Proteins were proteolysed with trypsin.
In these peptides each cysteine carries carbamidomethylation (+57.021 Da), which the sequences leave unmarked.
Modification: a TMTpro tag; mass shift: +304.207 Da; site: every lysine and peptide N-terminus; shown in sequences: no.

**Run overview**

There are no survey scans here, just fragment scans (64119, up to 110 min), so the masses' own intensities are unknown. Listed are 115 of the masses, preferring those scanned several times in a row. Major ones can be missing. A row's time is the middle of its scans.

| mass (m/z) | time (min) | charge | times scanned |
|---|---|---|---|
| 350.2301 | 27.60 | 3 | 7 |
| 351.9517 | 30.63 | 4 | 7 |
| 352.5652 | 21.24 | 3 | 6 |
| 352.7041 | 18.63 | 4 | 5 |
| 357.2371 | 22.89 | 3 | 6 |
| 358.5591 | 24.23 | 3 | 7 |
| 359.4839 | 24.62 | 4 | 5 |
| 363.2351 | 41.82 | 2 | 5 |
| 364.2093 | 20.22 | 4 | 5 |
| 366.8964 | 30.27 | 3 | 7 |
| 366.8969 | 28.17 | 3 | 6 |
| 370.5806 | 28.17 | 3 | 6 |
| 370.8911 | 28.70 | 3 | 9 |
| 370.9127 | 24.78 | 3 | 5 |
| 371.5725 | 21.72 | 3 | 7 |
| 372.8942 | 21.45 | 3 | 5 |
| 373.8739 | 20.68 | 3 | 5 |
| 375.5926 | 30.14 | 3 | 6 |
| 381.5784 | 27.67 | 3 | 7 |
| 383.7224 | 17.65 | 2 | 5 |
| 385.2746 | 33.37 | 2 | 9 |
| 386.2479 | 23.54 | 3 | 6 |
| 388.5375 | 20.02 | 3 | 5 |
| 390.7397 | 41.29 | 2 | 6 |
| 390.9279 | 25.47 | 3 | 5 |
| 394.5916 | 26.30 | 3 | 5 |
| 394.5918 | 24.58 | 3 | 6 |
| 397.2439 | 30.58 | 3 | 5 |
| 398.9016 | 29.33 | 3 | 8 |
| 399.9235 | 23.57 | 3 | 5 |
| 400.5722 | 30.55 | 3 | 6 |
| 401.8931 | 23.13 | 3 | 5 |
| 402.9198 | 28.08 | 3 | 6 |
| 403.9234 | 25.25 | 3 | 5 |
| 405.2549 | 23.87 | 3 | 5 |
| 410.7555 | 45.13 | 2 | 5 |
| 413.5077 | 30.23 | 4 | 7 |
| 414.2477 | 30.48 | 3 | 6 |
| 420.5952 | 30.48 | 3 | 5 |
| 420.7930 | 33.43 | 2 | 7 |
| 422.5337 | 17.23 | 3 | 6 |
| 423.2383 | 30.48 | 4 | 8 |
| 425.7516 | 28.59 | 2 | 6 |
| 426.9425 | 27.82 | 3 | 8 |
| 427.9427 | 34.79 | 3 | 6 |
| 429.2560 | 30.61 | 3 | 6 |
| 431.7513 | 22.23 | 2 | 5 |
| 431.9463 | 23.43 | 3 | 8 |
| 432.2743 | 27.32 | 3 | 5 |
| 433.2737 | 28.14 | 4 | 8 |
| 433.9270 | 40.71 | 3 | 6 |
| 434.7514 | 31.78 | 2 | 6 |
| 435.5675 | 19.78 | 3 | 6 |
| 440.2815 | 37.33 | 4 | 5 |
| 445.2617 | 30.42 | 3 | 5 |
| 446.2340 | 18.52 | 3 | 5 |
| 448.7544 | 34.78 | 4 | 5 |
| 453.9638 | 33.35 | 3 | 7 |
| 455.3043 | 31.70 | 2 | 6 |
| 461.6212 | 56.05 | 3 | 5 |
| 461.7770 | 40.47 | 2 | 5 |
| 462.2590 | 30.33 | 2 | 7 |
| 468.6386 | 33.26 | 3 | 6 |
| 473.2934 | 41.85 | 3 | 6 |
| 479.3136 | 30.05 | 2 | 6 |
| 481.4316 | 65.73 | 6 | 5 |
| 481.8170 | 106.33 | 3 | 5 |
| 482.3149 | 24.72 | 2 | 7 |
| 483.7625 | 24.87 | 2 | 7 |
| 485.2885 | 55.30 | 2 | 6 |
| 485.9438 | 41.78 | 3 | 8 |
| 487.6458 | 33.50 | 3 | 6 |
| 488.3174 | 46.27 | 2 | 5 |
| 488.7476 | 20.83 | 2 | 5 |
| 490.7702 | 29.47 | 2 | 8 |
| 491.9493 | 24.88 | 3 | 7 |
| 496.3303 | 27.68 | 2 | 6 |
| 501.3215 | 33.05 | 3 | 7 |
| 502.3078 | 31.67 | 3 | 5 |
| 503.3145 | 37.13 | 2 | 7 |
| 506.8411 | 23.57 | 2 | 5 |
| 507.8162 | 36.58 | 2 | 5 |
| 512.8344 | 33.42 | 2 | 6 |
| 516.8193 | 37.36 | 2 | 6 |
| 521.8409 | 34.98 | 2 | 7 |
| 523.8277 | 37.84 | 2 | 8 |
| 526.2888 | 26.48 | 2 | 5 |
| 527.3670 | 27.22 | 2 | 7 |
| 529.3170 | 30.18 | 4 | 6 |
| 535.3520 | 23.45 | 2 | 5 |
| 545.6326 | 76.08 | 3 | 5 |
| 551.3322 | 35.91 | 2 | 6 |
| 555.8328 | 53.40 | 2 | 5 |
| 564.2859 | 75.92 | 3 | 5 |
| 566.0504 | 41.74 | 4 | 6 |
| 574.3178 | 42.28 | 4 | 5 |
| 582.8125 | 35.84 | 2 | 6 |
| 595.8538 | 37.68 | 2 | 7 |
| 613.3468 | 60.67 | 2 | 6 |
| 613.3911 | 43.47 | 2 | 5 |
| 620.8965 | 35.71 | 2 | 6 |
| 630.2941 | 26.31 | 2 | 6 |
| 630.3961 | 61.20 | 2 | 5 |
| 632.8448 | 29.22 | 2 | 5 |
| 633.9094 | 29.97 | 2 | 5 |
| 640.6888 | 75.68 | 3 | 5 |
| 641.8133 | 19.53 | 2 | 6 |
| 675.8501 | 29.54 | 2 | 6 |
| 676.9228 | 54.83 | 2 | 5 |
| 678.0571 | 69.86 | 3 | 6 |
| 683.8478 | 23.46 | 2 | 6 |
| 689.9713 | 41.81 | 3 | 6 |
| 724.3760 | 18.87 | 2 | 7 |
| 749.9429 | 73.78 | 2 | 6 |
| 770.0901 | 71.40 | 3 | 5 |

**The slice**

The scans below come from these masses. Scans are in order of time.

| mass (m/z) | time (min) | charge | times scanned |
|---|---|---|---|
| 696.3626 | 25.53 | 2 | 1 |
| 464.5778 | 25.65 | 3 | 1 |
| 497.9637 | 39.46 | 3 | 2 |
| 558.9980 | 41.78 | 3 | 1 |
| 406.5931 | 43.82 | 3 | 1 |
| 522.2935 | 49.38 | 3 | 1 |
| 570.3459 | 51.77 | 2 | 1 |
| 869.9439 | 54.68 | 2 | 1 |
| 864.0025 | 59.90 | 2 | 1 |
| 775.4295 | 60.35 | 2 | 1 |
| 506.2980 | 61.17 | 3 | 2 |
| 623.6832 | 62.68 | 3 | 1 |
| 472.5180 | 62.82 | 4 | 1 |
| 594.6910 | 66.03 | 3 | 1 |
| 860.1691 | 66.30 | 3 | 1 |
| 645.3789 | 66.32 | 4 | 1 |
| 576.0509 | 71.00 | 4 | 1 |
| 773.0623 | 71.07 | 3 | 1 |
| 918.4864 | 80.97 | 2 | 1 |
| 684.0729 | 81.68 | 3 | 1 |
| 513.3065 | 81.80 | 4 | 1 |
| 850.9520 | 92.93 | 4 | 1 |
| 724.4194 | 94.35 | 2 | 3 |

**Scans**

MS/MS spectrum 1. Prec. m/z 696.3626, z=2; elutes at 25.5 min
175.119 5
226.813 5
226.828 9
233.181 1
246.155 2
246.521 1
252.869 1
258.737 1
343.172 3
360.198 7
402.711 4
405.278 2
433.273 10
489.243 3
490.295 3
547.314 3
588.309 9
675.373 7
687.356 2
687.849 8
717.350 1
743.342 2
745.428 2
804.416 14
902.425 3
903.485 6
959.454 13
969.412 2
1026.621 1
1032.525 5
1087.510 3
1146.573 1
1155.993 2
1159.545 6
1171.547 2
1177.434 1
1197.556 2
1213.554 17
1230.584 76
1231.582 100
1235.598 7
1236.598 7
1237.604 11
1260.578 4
Best candidate: QGGQEVENAR
Certainty: near certain
Fragment assignments:
175.119	y1
246.155	y2
360.198	y3
489.243	y4
588.309	y5
717.350	y6
902.425	y8
959.454	y9
433.273	b1
490.295	b2
547.314	b3
675.373	b4
804.416	b5
903.485	b6
1032.525	b7
1146.573	b8
343.172	y3-NH3
405.278	a1
687.356	prec-H2O²⁺
687.849	prec-NH3²⁺

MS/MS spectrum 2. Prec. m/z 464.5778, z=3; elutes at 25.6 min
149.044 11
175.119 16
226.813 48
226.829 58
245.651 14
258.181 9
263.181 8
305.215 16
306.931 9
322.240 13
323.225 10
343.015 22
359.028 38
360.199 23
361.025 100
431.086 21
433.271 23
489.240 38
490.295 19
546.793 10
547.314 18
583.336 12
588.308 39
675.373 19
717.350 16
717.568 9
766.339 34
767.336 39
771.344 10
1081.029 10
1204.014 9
Same neutral mass as scan 1, in a different charge state and at about the same time. Shared peaks include that scan's b2, b3, b4, y1, y3, y4, y5 and y6.
Best candidate: QGGQEVENAR
Certainty: near certain
Fragment assignments:
175.119	y1
360.199	y3
489.240	y4
588.308	y5
717.350	y6
433.271	b1
490.295	b2
547.314	b3
675.373	b4
305.215	intact tag

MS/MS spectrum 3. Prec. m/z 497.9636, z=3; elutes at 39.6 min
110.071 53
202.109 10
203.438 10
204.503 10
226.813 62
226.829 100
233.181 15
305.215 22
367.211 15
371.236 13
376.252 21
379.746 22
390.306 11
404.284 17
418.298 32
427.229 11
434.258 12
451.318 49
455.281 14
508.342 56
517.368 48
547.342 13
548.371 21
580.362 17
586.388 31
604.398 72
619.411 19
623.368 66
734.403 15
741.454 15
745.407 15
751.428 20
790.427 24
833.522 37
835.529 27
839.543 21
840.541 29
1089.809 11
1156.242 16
Best candidate: LVSHQDGK
Certainty: near certain
Fragment assignments:
451.318	y1
508.342	y2
623.368	y3
751.428	y4
418.298	b1
517.368	b2
604.398	b3
741.454	b4
371.236	b4²⁺
734.403	y4-NH3
367.211	y4-H2O²⁺
586.388	b3-H2O
390.306	a1
110.071	imm(H)
305.215	intact tag

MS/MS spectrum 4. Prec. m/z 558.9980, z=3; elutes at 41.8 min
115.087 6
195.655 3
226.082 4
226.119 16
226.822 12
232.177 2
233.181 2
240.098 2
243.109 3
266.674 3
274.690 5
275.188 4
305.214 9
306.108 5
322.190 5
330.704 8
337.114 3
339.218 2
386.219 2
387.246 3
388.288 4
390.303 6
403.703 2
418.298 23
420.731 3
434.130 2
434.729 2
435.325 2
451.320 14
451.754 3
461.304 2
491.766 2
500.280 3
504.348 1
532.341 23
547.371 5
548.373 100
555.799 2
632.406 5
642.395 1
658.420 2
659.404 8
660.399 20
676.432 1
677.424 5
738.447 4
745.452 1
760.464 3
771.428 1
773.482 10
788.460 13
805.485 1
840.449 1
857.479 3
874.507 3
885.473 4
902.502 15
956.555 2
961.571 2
Best candidate: LNQQNPQPK
Certainty: near certain
Fragment assignments:
451.320	y1
548.373	y2
274.690	y2²⁺
676.432	y3
773.482	y4
387.246	y4²⁺
418.298	b1
532.341	b2
660.399	b3
788.460	b4
902.502	b5
658.420	y3-H2O
659.404	y3-NH3
642.395	b3-H2O
771.428	b4-NH3
885.473	b5-NH3
390.303	a1
504.348	a2
632.406	a3
760.464	a4
874.507	a5
226.119	internal PQ
243.109	internal NQ
305.214	intact tag

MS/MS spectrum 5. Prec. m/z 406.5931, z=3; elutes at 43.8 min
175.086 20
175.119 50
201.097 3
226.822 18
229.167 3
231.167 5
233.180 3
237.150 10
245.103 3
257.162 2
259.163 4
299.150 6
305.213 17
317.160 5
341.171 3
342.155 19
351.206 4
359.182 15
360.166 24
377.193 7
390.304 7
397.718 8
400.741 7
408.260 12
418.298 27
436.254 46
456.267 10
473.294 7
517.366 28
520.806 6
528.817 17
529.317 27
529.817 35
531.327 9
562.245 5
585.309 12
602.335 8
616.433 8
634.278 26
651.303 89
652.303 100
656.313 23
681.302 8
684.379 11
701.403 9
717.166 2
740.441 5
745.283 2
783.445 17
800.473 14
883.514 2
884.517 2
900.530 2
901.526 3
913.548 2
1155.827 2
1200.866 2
Best candidate: IVVEAARR
Certainty: near certain
Fragment assignments:
175.119	y1
473.294	y4
237.150	y4²⁺
602.335	y5
701.403	y6
351.206	y6²⁺
800.473	y7
400.741	y7²⁺
418.298	b1
517.366	b2
616.433	b3
456.267	y4-NH3
585.309	y5-NH3
684.379	y6-NH3
783.445	y7-NH3
390.304	a1
305.213	intact tag

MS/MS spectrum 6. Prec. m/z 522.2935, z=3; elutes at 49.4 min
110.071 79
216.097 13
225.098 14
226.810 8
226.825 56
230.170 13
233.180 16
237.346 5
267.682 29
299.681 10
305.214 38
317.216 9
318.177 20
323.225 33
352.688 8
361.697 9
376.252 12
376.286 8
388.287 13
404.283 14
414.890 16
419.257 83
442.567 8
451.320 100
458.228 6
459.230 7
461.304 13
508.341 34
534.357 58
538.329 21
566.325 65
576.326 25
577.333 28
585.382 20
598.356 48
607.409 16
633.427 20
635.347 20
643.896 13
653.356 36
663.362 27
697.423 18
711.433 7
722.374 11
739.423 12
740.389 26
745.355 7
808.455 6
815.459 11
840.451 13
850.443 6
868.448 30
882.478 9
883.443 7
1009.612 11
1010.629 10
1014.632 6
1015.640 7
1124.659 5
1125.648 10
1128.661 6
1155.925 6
Best candidate: NFSSQVM[Oxidation]K
Certainty: near certain
Fragment assignments:
451.320	y1
598.356	y2
299.681	y2²⁺
697.423	y3
419.257	b1
566.325	b2
653.356	b3
740.389	b4
868.448	b5
534.357	y2-CH4SO
267.682	y2-CH4SO²⁺
633.427	y3-CH4SO
808.455	y4-NH3
635.347	b3-H2O
722.374	b4-H2O
850.443	b5-H2O
538.329	a2
840.451	a5
305.214	intact tag

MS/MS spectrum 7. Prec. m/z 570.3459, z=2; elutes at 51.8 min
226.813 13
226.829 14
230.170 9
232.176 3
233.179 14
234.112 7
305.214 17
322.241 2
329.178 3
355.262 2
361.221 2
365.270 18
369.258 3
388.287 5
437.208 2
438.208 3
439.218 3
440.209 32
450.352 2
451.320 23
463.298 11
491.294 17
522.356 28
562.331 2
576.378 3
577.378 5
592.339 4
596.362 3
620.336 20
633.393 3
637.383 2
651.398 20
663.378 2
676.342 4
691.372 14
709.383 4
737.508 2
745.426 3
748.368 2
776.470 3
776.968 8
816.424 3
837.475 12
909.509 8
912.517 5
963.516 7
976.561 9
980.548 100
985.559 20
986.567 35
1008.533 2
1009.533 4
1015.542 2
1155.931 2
Best candidate: no peptide assigned

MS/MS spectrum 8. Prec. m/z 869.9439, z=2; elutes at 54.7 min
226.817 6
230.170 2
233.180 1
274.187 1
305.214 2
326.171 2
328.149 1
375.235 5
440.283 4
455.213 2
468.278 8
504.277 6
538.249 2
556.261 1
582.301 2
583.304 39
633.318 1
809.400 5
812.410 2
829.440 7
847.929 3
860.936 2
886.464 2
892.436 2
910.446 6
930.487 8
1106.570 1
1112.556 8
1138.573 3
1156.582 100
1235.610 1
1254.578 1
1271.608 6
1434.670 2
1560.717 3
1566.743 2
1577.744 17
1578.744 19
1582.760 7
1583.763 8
Best candidate: YDPETPVEETVR
Certainty: near certain
Fragment assignments:
274.187	y2
375.235	y3
504.277	y4
633.318	y5
829.440	y7
930.487	y8
1156.582	y10
1271.608	y11
468.278	b1
583.304	b2
809.400	b4
910.446	b5
1106.570	b7
1235.610	b8
812.410	y7-NH3
1138.573	y10-H2O
1254.578	y11-NH3
892.436	b5-H2O
440.283	a1
860.936	prec-H2O²⁺
326.171	internal PVE
328.149	internal PET
455.213	internal PVEE
556.261	internal PVEET
305.214	intact tag

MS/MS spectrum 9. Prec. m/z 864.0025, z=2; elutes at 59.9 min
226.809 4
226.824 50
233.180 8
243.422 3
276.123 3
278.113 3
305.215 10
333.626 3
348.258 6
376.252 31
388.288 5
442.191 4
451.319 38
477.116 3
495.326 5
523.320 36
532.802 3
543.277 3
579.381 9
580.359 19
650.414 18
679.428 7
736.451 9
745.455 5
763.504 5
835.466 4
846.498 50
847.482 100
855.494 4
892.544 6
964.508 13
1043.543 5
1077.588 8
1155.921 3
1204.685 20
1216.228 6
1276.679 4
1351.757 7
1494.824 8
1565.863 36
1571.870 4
Best candidate: AFPSQEIAQK
Certainty: near certain
Fragment assignments:
451.319	y1
579.381	y2
650.414	y3
763.504	y4
892.544	y5
1204.685	y8
1351.757	y9
376.252	b1
523.320	b2
835.466	b5
964.508	b6
1077.588	b7
1276.679	b9
348.258	a1
495.326	a2
855.494	prec-NH3²⁺
442.191	internal PSQE
305.215	intact tag

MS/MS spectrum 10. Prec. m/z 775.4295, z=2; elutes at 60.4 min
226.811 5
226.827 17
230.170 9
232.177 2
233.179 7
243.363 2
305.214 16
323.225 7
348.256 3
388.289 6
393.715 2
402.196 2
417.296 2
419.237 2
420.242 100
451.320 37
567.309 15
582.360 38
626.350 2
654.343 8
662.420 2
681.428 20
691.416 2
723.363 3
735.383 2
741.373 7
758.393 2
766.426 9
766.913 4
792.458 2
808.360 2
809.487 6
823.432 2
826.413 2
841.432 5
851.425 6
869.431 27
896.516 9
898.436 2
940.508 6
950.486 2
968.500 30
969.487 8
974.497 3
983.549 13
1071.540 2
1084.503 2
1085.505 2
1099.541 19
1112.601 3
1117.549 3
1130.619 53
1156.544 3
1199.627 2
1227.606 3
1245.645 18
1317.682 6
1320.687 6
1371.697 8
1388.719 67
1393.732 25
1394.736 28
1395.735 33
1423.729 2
Best candidate: N[Deamidated]FSSQVMK
Certainty: near certain
Fragment assignments:
451.320	y1
582.360	y2
681.428	y3
809.487	y4
896.516	y5
983.549	y6
1130.619	y7
420.242	b1
567.309	b2
654.343	b3
741.373	b4
869.431	b5
968.500	b6
1099.541	b7
792.458	y4-NH3
1112.601	y7-H2O
723.363	b4-H2O
851.425	b5-H2O
950.486	b6-H2O
626.350	a3
841.432	a5
940.508	a6
1071.540	a7
766.426	prec-H2O²⁺
766.913	prec-NH3²⁺
402.196	internal SSQV
305.214	intact tag

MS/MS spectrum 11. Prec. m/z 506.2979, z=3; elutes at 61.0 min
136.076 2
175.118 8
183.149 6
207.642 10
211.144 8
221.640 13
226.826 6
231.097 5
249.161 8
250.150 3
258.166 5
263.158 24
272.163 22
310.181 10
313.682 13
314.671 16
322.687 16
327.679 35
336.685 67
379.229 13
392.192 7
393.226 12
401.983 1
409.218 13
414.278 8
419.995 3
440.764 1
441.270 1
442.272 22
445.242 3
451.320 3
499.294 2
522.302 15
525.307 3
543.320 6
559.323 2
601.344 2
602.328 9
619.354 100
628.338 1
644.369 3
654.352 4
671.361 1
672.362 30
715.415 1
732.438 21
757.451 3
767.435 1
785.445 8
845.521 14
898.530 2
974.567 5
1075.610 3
Best candidate: HTEILPLYAR
Certainty: near certain
Fragment assignments:
175.118	y1
409.218	y3
522.302	y4
619.354	y5
310.181	y5²⁺
732.438	y6
845.521	y7
974.567	y8
1075.610	y9
442.272	b1
221.640	b1²⁺
543.320	b2
272.163	b2²⁺
672.362	b3
336.685	b3²⁺
785.445	b4
393.226	b4²⁺
898.530	b5
392.192	y3-NH3
602.328	y5-NH3
715.415	y6-NH3
525.307	b2-H2O
263.158	b2-H2O²⁺
654.352	b3-H2O
327.679	b3-H2O²⁺
767.435	b4-H2O
440.764	b5-H2O²⁺
414.278	a1
644.369	a3
757.451	a4
183.149	internal LP-CO
211.144	internal LP
231.097	internal TE
445.242	internal PLYA
136.076	imm(Y)

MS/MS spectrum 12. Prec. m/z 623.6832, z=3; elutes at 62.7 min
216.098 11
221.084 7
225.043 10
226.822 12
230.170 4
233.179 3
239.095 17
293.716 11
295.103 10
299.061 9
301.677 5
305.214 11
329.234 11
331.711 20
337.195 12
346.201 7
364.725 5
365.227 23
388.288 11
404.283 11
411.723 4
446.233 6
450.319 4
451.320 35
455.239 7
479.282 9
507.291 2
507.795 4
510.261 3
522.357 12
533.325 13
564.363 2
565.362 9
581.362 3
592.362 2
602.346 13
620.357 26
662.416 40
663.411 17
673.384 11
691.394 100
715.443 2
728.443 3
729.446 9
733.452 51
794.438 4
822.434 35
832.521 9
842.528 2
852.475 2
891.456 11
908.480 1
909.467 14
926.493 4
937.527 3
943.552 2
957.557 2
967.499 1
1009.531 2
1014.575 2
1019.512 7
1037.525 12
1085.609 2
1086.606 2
Best candidate: VESAMSQVAGT[Dehydrated]AK
Certainty: very likely
Fragment assignments:
451.320	y1
522.357	y2
662.416	y4
331.711	y4²⁺
733.452	y5
832.521	y6
404.283	b1
533.325	b2
620.357	b3
691.394	b4
822.434	b5
909.467	b6
1037.525	b7
715.443	y5-H2O
943.552	y7-NH3
602.346	b3-H2O
673.384	b4-H2O
891.456	b6-H2O
1019.512	b7-H2O
592.362	a3
794.438	a5
1009.531	a7
216.098	internal SQ
305.214	intact tag

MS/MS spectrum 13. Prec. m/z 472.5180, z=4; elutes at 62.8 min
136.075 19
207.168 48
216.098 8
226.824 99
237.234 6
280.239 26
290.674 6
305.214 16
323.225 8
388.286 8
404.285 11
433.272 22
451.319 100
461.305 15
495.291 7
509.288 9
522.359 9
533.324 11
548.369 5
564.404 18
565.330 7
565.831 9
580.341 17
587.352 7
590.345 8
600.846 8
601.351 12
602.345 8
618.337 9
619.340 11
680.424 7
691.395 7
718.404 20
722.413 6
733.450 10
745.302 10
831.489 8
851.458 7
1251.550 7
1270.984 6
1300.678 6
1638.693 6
Compared with scan 12, the neutral mass is about 18.02 Da heavier. Recurring here: that scan's b1, b2, b4, y1 and y2. Shifted by that mass: that scan's y4 to 680.424.
Best candidate: VESAMSQVAGTAK
Certainty: near certain
Fragment assignments:
451.319	y1
522.359	y2
680.424	y4
404.285	b1
533.324	b2
691.395	b4
733.450	y5-H2O
602.345	b3-H2O
305.214	intact tag

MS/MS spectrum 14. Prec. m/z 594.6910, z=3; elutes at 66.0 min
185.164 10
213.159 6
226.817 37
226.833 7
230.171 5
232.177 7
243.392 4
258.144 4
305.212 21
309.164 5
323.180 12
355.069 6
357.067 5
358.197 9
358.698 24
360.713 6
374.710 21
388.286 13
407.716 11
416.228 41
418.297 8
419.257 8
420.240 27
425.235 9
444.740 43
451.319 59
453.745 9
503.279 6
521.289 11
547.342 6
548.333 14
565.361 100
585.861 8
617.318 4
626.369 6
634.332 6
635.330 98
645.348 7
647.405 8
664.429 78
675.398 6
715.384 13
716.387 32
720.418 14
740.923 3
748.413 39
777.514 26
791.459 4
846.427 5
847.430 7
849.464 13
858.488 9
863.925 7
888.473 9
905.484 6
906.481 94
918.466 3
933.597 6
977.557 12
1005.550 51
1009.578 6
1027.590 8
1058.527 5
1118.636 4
Best candidate: N[Deamidated]TNITGVIVNK
Certainty: very likely
Fragment assignments:
451.319	y1
565.361	y2
664.429	y3
777.514	y4
933.597	y6
420.240	b1
521.289	b2
635.330	b3
748.413	b4
849.464	b5
906.481	b6
1005.550	b7
1118.636	b8
548.333	y2-NH3
647.405	y3-NH3
503.279	b2-H2O
617.318	b3-H2O
888.473	b6-H2O
720.418	a4
977.557	a7
185.164	internal VI-CO
213.159	internal VI
258.144	internal TGV
305.212	intact tag

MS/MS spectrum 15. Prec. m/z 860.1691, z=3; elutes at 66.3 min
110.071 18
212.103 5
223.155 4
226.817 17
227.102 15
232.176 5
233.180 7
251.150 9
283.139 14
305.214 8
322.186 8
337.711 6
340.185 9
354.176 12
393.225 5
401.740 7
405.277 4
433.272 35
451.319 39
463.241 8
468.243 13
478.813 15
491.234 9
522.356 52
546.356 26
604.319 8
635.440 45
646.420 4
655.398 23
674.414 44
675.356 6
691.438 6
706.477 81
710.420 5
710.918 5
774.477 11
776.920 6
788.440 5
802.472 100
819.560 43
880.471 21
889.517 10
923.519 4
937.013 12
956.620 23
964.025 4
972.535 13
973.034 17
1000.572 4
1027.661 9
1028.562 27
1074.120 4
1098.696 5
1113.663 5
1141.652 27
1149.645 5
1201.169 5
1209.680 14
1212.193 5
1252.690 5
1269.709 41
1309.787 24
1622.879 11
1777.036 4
Best candidate: QLQQPEIQPNAAHLALAK
Certainty: near certain
Fragment assignments:
451.319	y1
522.356	y2
635.440	y3
706.477	y4
819.560	y5
956.620	y6
478.813	y6²⁺
1027.661	y7
1098.696	y8
1309.787	y10
655.398	y10²⁺
1777.036	y14
433.272	b1
546.356	b2
674.414	b3
802.472	b4
1028.562	b6
1141.652	b7
1269.709	b8
1622.879	b12
880.471	b13²⁺
937.013	b14²⁺
972.535	b15²⁺
710.918	y11-NH3²⁺
1252.690	b8-NH3
964.025	b15-NH3²⁺
405.277	a1
646.420	a3
774.477	a4
1000.572	a6
1113.663	a7
212.103	internal PN
223.155	internal HL-CO
227.102	internal PE
251.150	internal HL
283.139	internal PNA
322.186	internal AHL
340.185	internal PEI
354.176	internal QQP
393.225	internal AAHL
468.243	internal QPEI
491.234	internal PNAAH
604.319	internal PNAAHL
110.071	imm(H)
305.214	intact tag
973.034	b15²⁺ iso1

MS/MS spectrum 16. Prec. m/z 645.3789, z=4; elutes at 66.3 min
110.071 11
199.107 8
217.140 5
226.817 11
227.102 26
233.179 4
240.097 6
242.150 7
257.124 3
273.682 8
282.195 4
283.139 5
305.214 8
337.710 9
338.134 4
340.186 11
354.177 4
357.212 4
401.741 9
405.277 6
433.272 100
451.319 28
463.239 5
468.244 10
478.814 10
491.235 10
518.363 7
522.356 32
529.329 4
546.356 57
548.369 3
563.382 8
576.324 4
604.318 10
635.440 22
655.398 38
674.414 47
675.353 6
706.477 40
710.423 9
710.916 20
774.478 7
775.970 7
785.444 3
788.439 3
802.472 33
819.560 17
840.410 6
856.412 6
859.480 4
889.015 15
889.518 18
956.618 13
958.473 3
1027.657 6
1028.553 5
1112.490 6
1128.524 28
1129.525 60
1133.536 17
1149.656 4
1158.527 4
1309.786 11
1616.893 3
Same neutral mass as scan 15, at another charge and at about the same time. Recurring here: that scan's y3, y4, y5, y6, y6²⁺, y7, y10 and y10²⁺.
Best candidate: QLQQPEIQPNAAHLALAK
Certainty: near certain
Fragment assignments:
451.319	y1
522.356	y2
635.440	y3
706.477	y4
819.560	y5
956.618	y6
478.814	y6²⁺
1027.657	y7
1309.786	y10
655.398	y10²⁺
775.970	y12²⁺
889.015	y14²⁺
433.272	b1
546.356	b2
674.414	b3
802.472	b4
710.916	y11-NH3²⁺
529.329	b2-NH3
785.444	b4-NH3
405.277	a1
518.363	a2
774.478	a4
199.107	internal PE-CO
227.102	internal PE
242.150	internal LQ
257.124	internal QQ
283.139	internal PNA
340.186	internal PEI
354.177	internal QQP
468.244	internal QPEI
491.235	internal PNAAH
604.318	internal PNAAHL
110.071	imm(H)
305.214	intact tag
889.518	y14²⁺ iso1

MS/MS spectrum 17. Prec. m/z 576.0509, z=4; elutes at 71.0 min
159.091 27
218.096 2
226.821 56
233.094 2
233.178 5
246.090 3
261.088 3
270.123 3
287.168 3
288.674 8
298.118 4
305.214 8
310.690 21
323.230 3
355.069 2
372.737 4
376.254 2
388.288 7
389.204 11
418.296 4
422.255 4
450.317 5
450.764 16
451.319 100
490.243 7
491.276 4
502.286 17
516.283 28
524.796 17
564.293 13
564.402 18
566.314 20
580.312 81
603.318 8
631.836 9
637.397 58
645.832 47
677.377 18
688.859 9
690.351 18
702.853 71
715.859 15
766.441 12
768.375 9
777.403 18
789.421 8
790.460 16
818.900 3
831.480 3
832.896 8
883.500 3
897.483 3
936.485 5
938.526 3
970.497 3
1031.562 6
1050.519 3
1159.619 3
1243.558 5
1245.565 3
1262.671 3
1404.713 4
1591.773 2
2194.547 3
Best candidate: RDPVAGMQMNMEWK
Certainty: near certain
Fragment assignments:
451.319	y1
637.397	y2
766.441	y3
897.483	y4
288.674	b2²⁺
422.255	b5²⁺
450.764	b6²⁺
1031.562	b7
516.283	b7²⁺
1159.619	b8
580.312	b8²⁺
645.832	b9²⁺
1404.713	b10
702.853	b10²⁺
768.375	b11²⁺
832.896	b12²⁺
310.690	y2-NH3²⁺
883.500	b6-NH3
218.096	internal MN-CO
233.094	internal ME-CO
246.090	internal MN
261.088	internal ME
159.091	imm(W)
305.214	intact tag

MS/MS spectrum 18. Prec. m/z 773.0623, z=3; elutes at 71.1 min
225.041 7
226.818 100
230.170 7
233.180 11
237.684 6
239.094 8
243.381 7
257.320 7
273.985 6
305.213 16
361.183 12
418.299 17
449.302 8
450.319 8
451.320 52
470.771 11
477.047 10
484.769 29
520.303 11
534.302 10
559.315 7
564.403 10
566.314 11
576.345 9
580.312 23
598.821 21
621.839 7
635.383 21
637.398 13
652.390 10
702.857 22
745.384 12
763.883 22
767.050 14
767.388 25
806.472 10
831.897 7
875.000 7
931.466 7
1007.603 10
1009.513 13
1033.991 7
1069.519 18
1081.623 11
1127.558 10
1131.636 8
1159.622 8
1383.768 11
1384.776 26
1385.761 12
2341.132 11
Compared with scan 17, the neutral mass is about 15.99 Da heavier. Recurring here: that scan's b8, b8²⁺, b10²⁺, y1 and y2.
Best candidate: RDPVAGMQMNM[Oxidation]EWK
Certainty: very likely
Fragment assignments:
451.320	y1
637.398	y2
576.345	b2
1159.622	b8
580.312	b8²⁺
702.857	b10²⁺
1009.513	y5-H2O
559.315	b2-NH3
831.897	b12-H2O²⁺
767.050	prec-H2O³⁺
767.388	prec-NH3³⁺
305.213	intact tag

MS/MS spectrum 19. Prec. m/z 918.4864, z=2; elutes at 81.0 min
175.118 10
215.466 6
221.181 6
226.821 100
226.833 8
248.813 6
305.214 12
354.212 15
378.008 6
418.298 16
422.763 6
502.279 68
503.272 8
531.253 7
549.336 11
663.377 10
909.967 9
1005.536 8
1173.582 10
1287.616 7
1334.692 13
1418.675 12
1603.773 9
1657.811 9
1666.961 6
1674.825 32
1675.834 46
Best candidate: LMNVNELTDMPVR
Certainty: near certain
Fragment assignments:
175.118	y1
502.279	y4
1173.582	y10
1287.616	y11
1418.675	y12
418.298	b1
549.336	b2
663.377	b3
1005.536	b6
1334.692	b9
354.212	y3-NH3
909.967	prec-NH3²⁺
305.214	intact tag

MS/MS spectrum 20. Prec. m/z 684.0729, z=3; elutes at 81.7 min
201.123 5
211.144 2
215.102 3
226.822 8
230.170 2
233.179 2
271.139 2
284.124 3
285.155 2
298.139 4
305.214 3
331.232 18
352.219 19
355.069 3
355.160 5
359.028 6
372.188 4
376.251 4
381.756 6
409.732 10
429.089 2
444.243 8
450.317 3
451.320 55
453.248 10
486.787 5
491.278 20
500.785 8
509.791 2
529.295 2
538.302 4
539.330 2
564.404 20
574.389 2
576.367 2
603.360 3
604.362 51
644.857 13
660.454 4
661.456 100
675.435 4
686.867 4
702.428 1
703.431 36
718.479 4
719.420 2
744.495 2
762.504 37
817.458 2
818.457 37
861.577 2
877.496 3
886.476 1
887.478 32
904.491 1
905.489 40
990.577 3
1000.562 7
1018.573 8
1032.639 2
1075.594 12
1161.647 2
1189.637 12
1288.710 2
Best candidate: ADLVDSLGNVTPIK
Certainty: near certain
Fragment assignments:
451.320	y1
564.404	y2
661.456	y3
331.232	y3²⁺
762.504	y4
381.756	y4²⁺
861.577	y5
1032.639	y7
376.251	b1
491.278	b2
604.362	b3
703.431	b4
818.457	b5
905.489	b6
1018.573	b7
1075.594	b8
1189.637	b9
1288.710	b10
744.495	y4-H2O
887.478	b6-H2O
1000.562	b7-H2O
576.367	a3
675.435	a4
877.496	a6
990.577	a7
1161.647	a9
201.123	internal SL
211.144	internal PI
215.102	internal VD
271.139	internal GNV
285.155	internal LGN
372.188	internal SLGN
305.214	intact tag

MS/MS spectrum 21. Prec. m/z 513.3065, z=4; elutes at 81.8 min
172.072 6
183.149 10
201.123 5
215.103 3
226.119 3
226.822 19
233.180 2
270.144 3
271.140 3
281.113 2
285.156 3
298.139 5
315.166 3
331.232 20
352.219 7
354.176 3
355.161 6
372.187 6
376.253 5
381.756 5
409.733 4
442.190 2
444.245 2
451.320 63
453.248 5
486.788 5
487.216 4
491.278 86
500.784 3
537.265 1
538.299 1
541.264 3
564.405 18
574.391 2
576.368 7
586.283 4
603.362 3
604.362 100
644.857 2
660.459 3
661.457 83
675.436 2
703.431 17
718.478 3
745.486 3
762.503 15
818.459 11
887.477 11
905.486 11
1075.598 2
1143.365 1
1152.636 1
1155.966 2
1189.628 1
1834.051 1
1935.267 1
The same neutral mass as scan 20, in a different charge state and at about the same time. The peaks in common include that scan's b8, b9, y1, y2, y3, y3²⁺, y4 and y4²⁺.
Best candidate: ADLVDSLGNVTPIK
Certainty: near certain
Fragment assignments:
451.320	y1
564.405	y2
661.457	y3
331.232	y3²⁺
762.503	y4
381.756	y4²⁺
376.253	b1
491.278	b2
604.362	b3
703.431	b4
818.459	b5
905.486	b6
1075.598	b8
1189.628	b9
887.477	b6-H2O
576.368	a3
675.436	a4
172.072	internal GN
201.123	internal SL
215.103	internal VD
271.140	internal GNV
285.156	internal LGN
315.166	internal NVT
372.187	internal SLGN

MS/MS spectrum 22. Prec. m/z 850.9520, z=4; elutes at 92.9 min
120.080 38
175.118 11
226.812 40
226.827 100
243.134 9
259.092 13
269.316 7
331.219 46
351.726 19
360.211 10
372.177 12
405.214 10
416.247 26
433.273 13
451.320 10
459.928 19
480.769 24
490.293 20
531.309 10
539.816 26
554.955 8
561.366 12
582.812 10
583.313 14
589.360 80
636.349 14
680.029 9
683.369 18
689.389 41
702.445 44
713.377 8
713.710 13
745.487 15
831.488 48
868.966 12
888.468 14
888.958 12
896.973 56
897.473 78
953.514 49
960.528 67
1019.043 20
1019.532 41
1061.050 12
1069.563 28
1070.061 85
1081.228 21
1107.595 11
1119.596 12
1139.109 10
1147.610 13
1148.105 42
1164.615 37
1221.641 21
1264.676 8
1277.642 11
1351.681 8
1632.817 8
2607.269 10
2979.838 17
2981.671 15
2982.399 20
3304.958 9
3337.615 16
Best candidate: QGVLEEFGVTMIGATADAIDKAEDRR
Certainty: near certain
Fragment assignments:
175.118	y1
331.219	y2
539.816	y6²⁺
360.211	y6³⁺
689.389	y9²⁺
459.928	y9³⁺
896.973	y14²⁺
953.514	y15²⁺
1019.043	y16²⁺
1069.563	y17²⁺
713.377	y17³⁺
1147.610	y19²⁺
433.273	b1
490.293	b2
589.360	b3
702.445	b4
831.488	b5
960.528	b6
1107.595	b7
1164.615	b8
531.309	y6-NH3²⁺
888.468	y14-NH3²⁺
1061.050	y17-NH3²⁺
561.366	a3
243.134	internal LE
259.092	internal EE
372.177	internal LEE
405.214	internal FGVT
120.080	imm(F)
713.710	y17³⁺ iso1
897.473	y14²⁺ iso1

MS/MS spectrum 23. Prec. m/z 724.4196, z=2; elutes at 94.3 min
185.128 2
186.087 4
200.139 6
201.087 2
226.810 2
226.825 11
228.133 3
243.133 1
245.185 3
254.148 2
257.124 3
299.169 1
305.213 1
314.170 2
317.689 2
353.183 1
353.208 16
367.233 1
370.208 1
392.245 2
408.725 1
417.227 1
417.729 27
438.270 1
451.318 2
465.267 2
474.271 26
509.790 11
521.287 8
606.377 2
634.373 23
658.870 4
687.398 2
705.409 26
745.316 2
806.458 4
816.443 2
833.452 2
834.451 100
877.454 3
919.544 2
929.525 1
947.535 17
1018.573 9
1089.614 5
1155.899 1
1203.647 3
Best candidate: SELAELAANIL
Certainty: near certain
Fragment assignments:
245.185	y2
392.245	b1
521.287	b2
634.373	b3
705.409	b4
834.451	b5
947.535	b6
1018.573	b7
1089.614	b8
1203.647	b9
687.398	b4-H2O
816.443	b5-H2O
929.525	b6-H2O
606.377	a3
806.458	a5
919.544	a6
185.128	internal LA
186.087	internal AN
200.139	internal NI-CO
201.087	internal AE
228.133	internal NI
243.133	internal EL
257.124	internal AAN
299.169	internal ANI
314.170	internal ELA
370.208	internal LAAN
305.213	intact tag

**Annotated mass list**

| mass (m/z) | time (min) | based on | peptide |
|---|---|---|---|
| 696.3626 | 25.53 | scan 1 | QGGQEVENAR |
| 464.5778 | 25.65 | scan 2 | QGGQEVENAR |
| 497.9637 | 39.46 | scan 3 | LVSHQDGK |
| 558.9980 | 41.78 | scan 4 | LNQQNPQPK |
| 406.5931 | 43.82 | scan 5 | IVVEAARR |
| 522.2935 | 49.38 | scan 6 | NFSSQVM[Oxidation]K |
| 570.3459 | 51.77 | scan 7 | not assigned |
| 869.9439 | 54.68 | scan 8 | YDPETPVEETVR |
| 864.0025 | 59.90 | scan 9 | AFPSQEIAQK |
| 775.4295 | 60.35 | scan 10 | N[Deamidated]FSSQVMK |
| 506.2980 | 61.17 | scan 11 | HTEILPLYAR |
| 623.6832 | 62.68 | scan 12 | VESAMSQVAGT[Dehydrated]AK |
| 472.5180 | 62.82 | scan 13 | VESAMSQVAGTAK |
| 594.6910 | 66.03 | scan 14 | N[Deamidated]TNITGVIVNK |
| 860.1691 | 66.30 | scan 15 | QLQQPEIQPNAAHLALAK |
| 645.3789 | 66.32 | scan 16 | QLQQPEIQPNAAHLALAK |
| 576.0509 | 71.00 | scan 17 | RDPVAGMQMNMEWK |
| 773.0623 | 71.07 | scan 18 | RDPVAGMQMNM[Oxidation]EWK |
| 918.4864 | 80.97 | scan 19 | LMNVNELTDMPVR |
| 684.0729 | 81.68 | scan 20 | ADLVDSLGNVTPIK |
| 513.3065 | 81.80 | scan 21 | ADLVDSLGNVTPIK |
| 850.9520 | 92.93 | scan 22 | QGVLEEFGVTMIGATADAIDKAEDRR |
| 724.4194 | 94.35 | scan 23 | SELAELAANIL |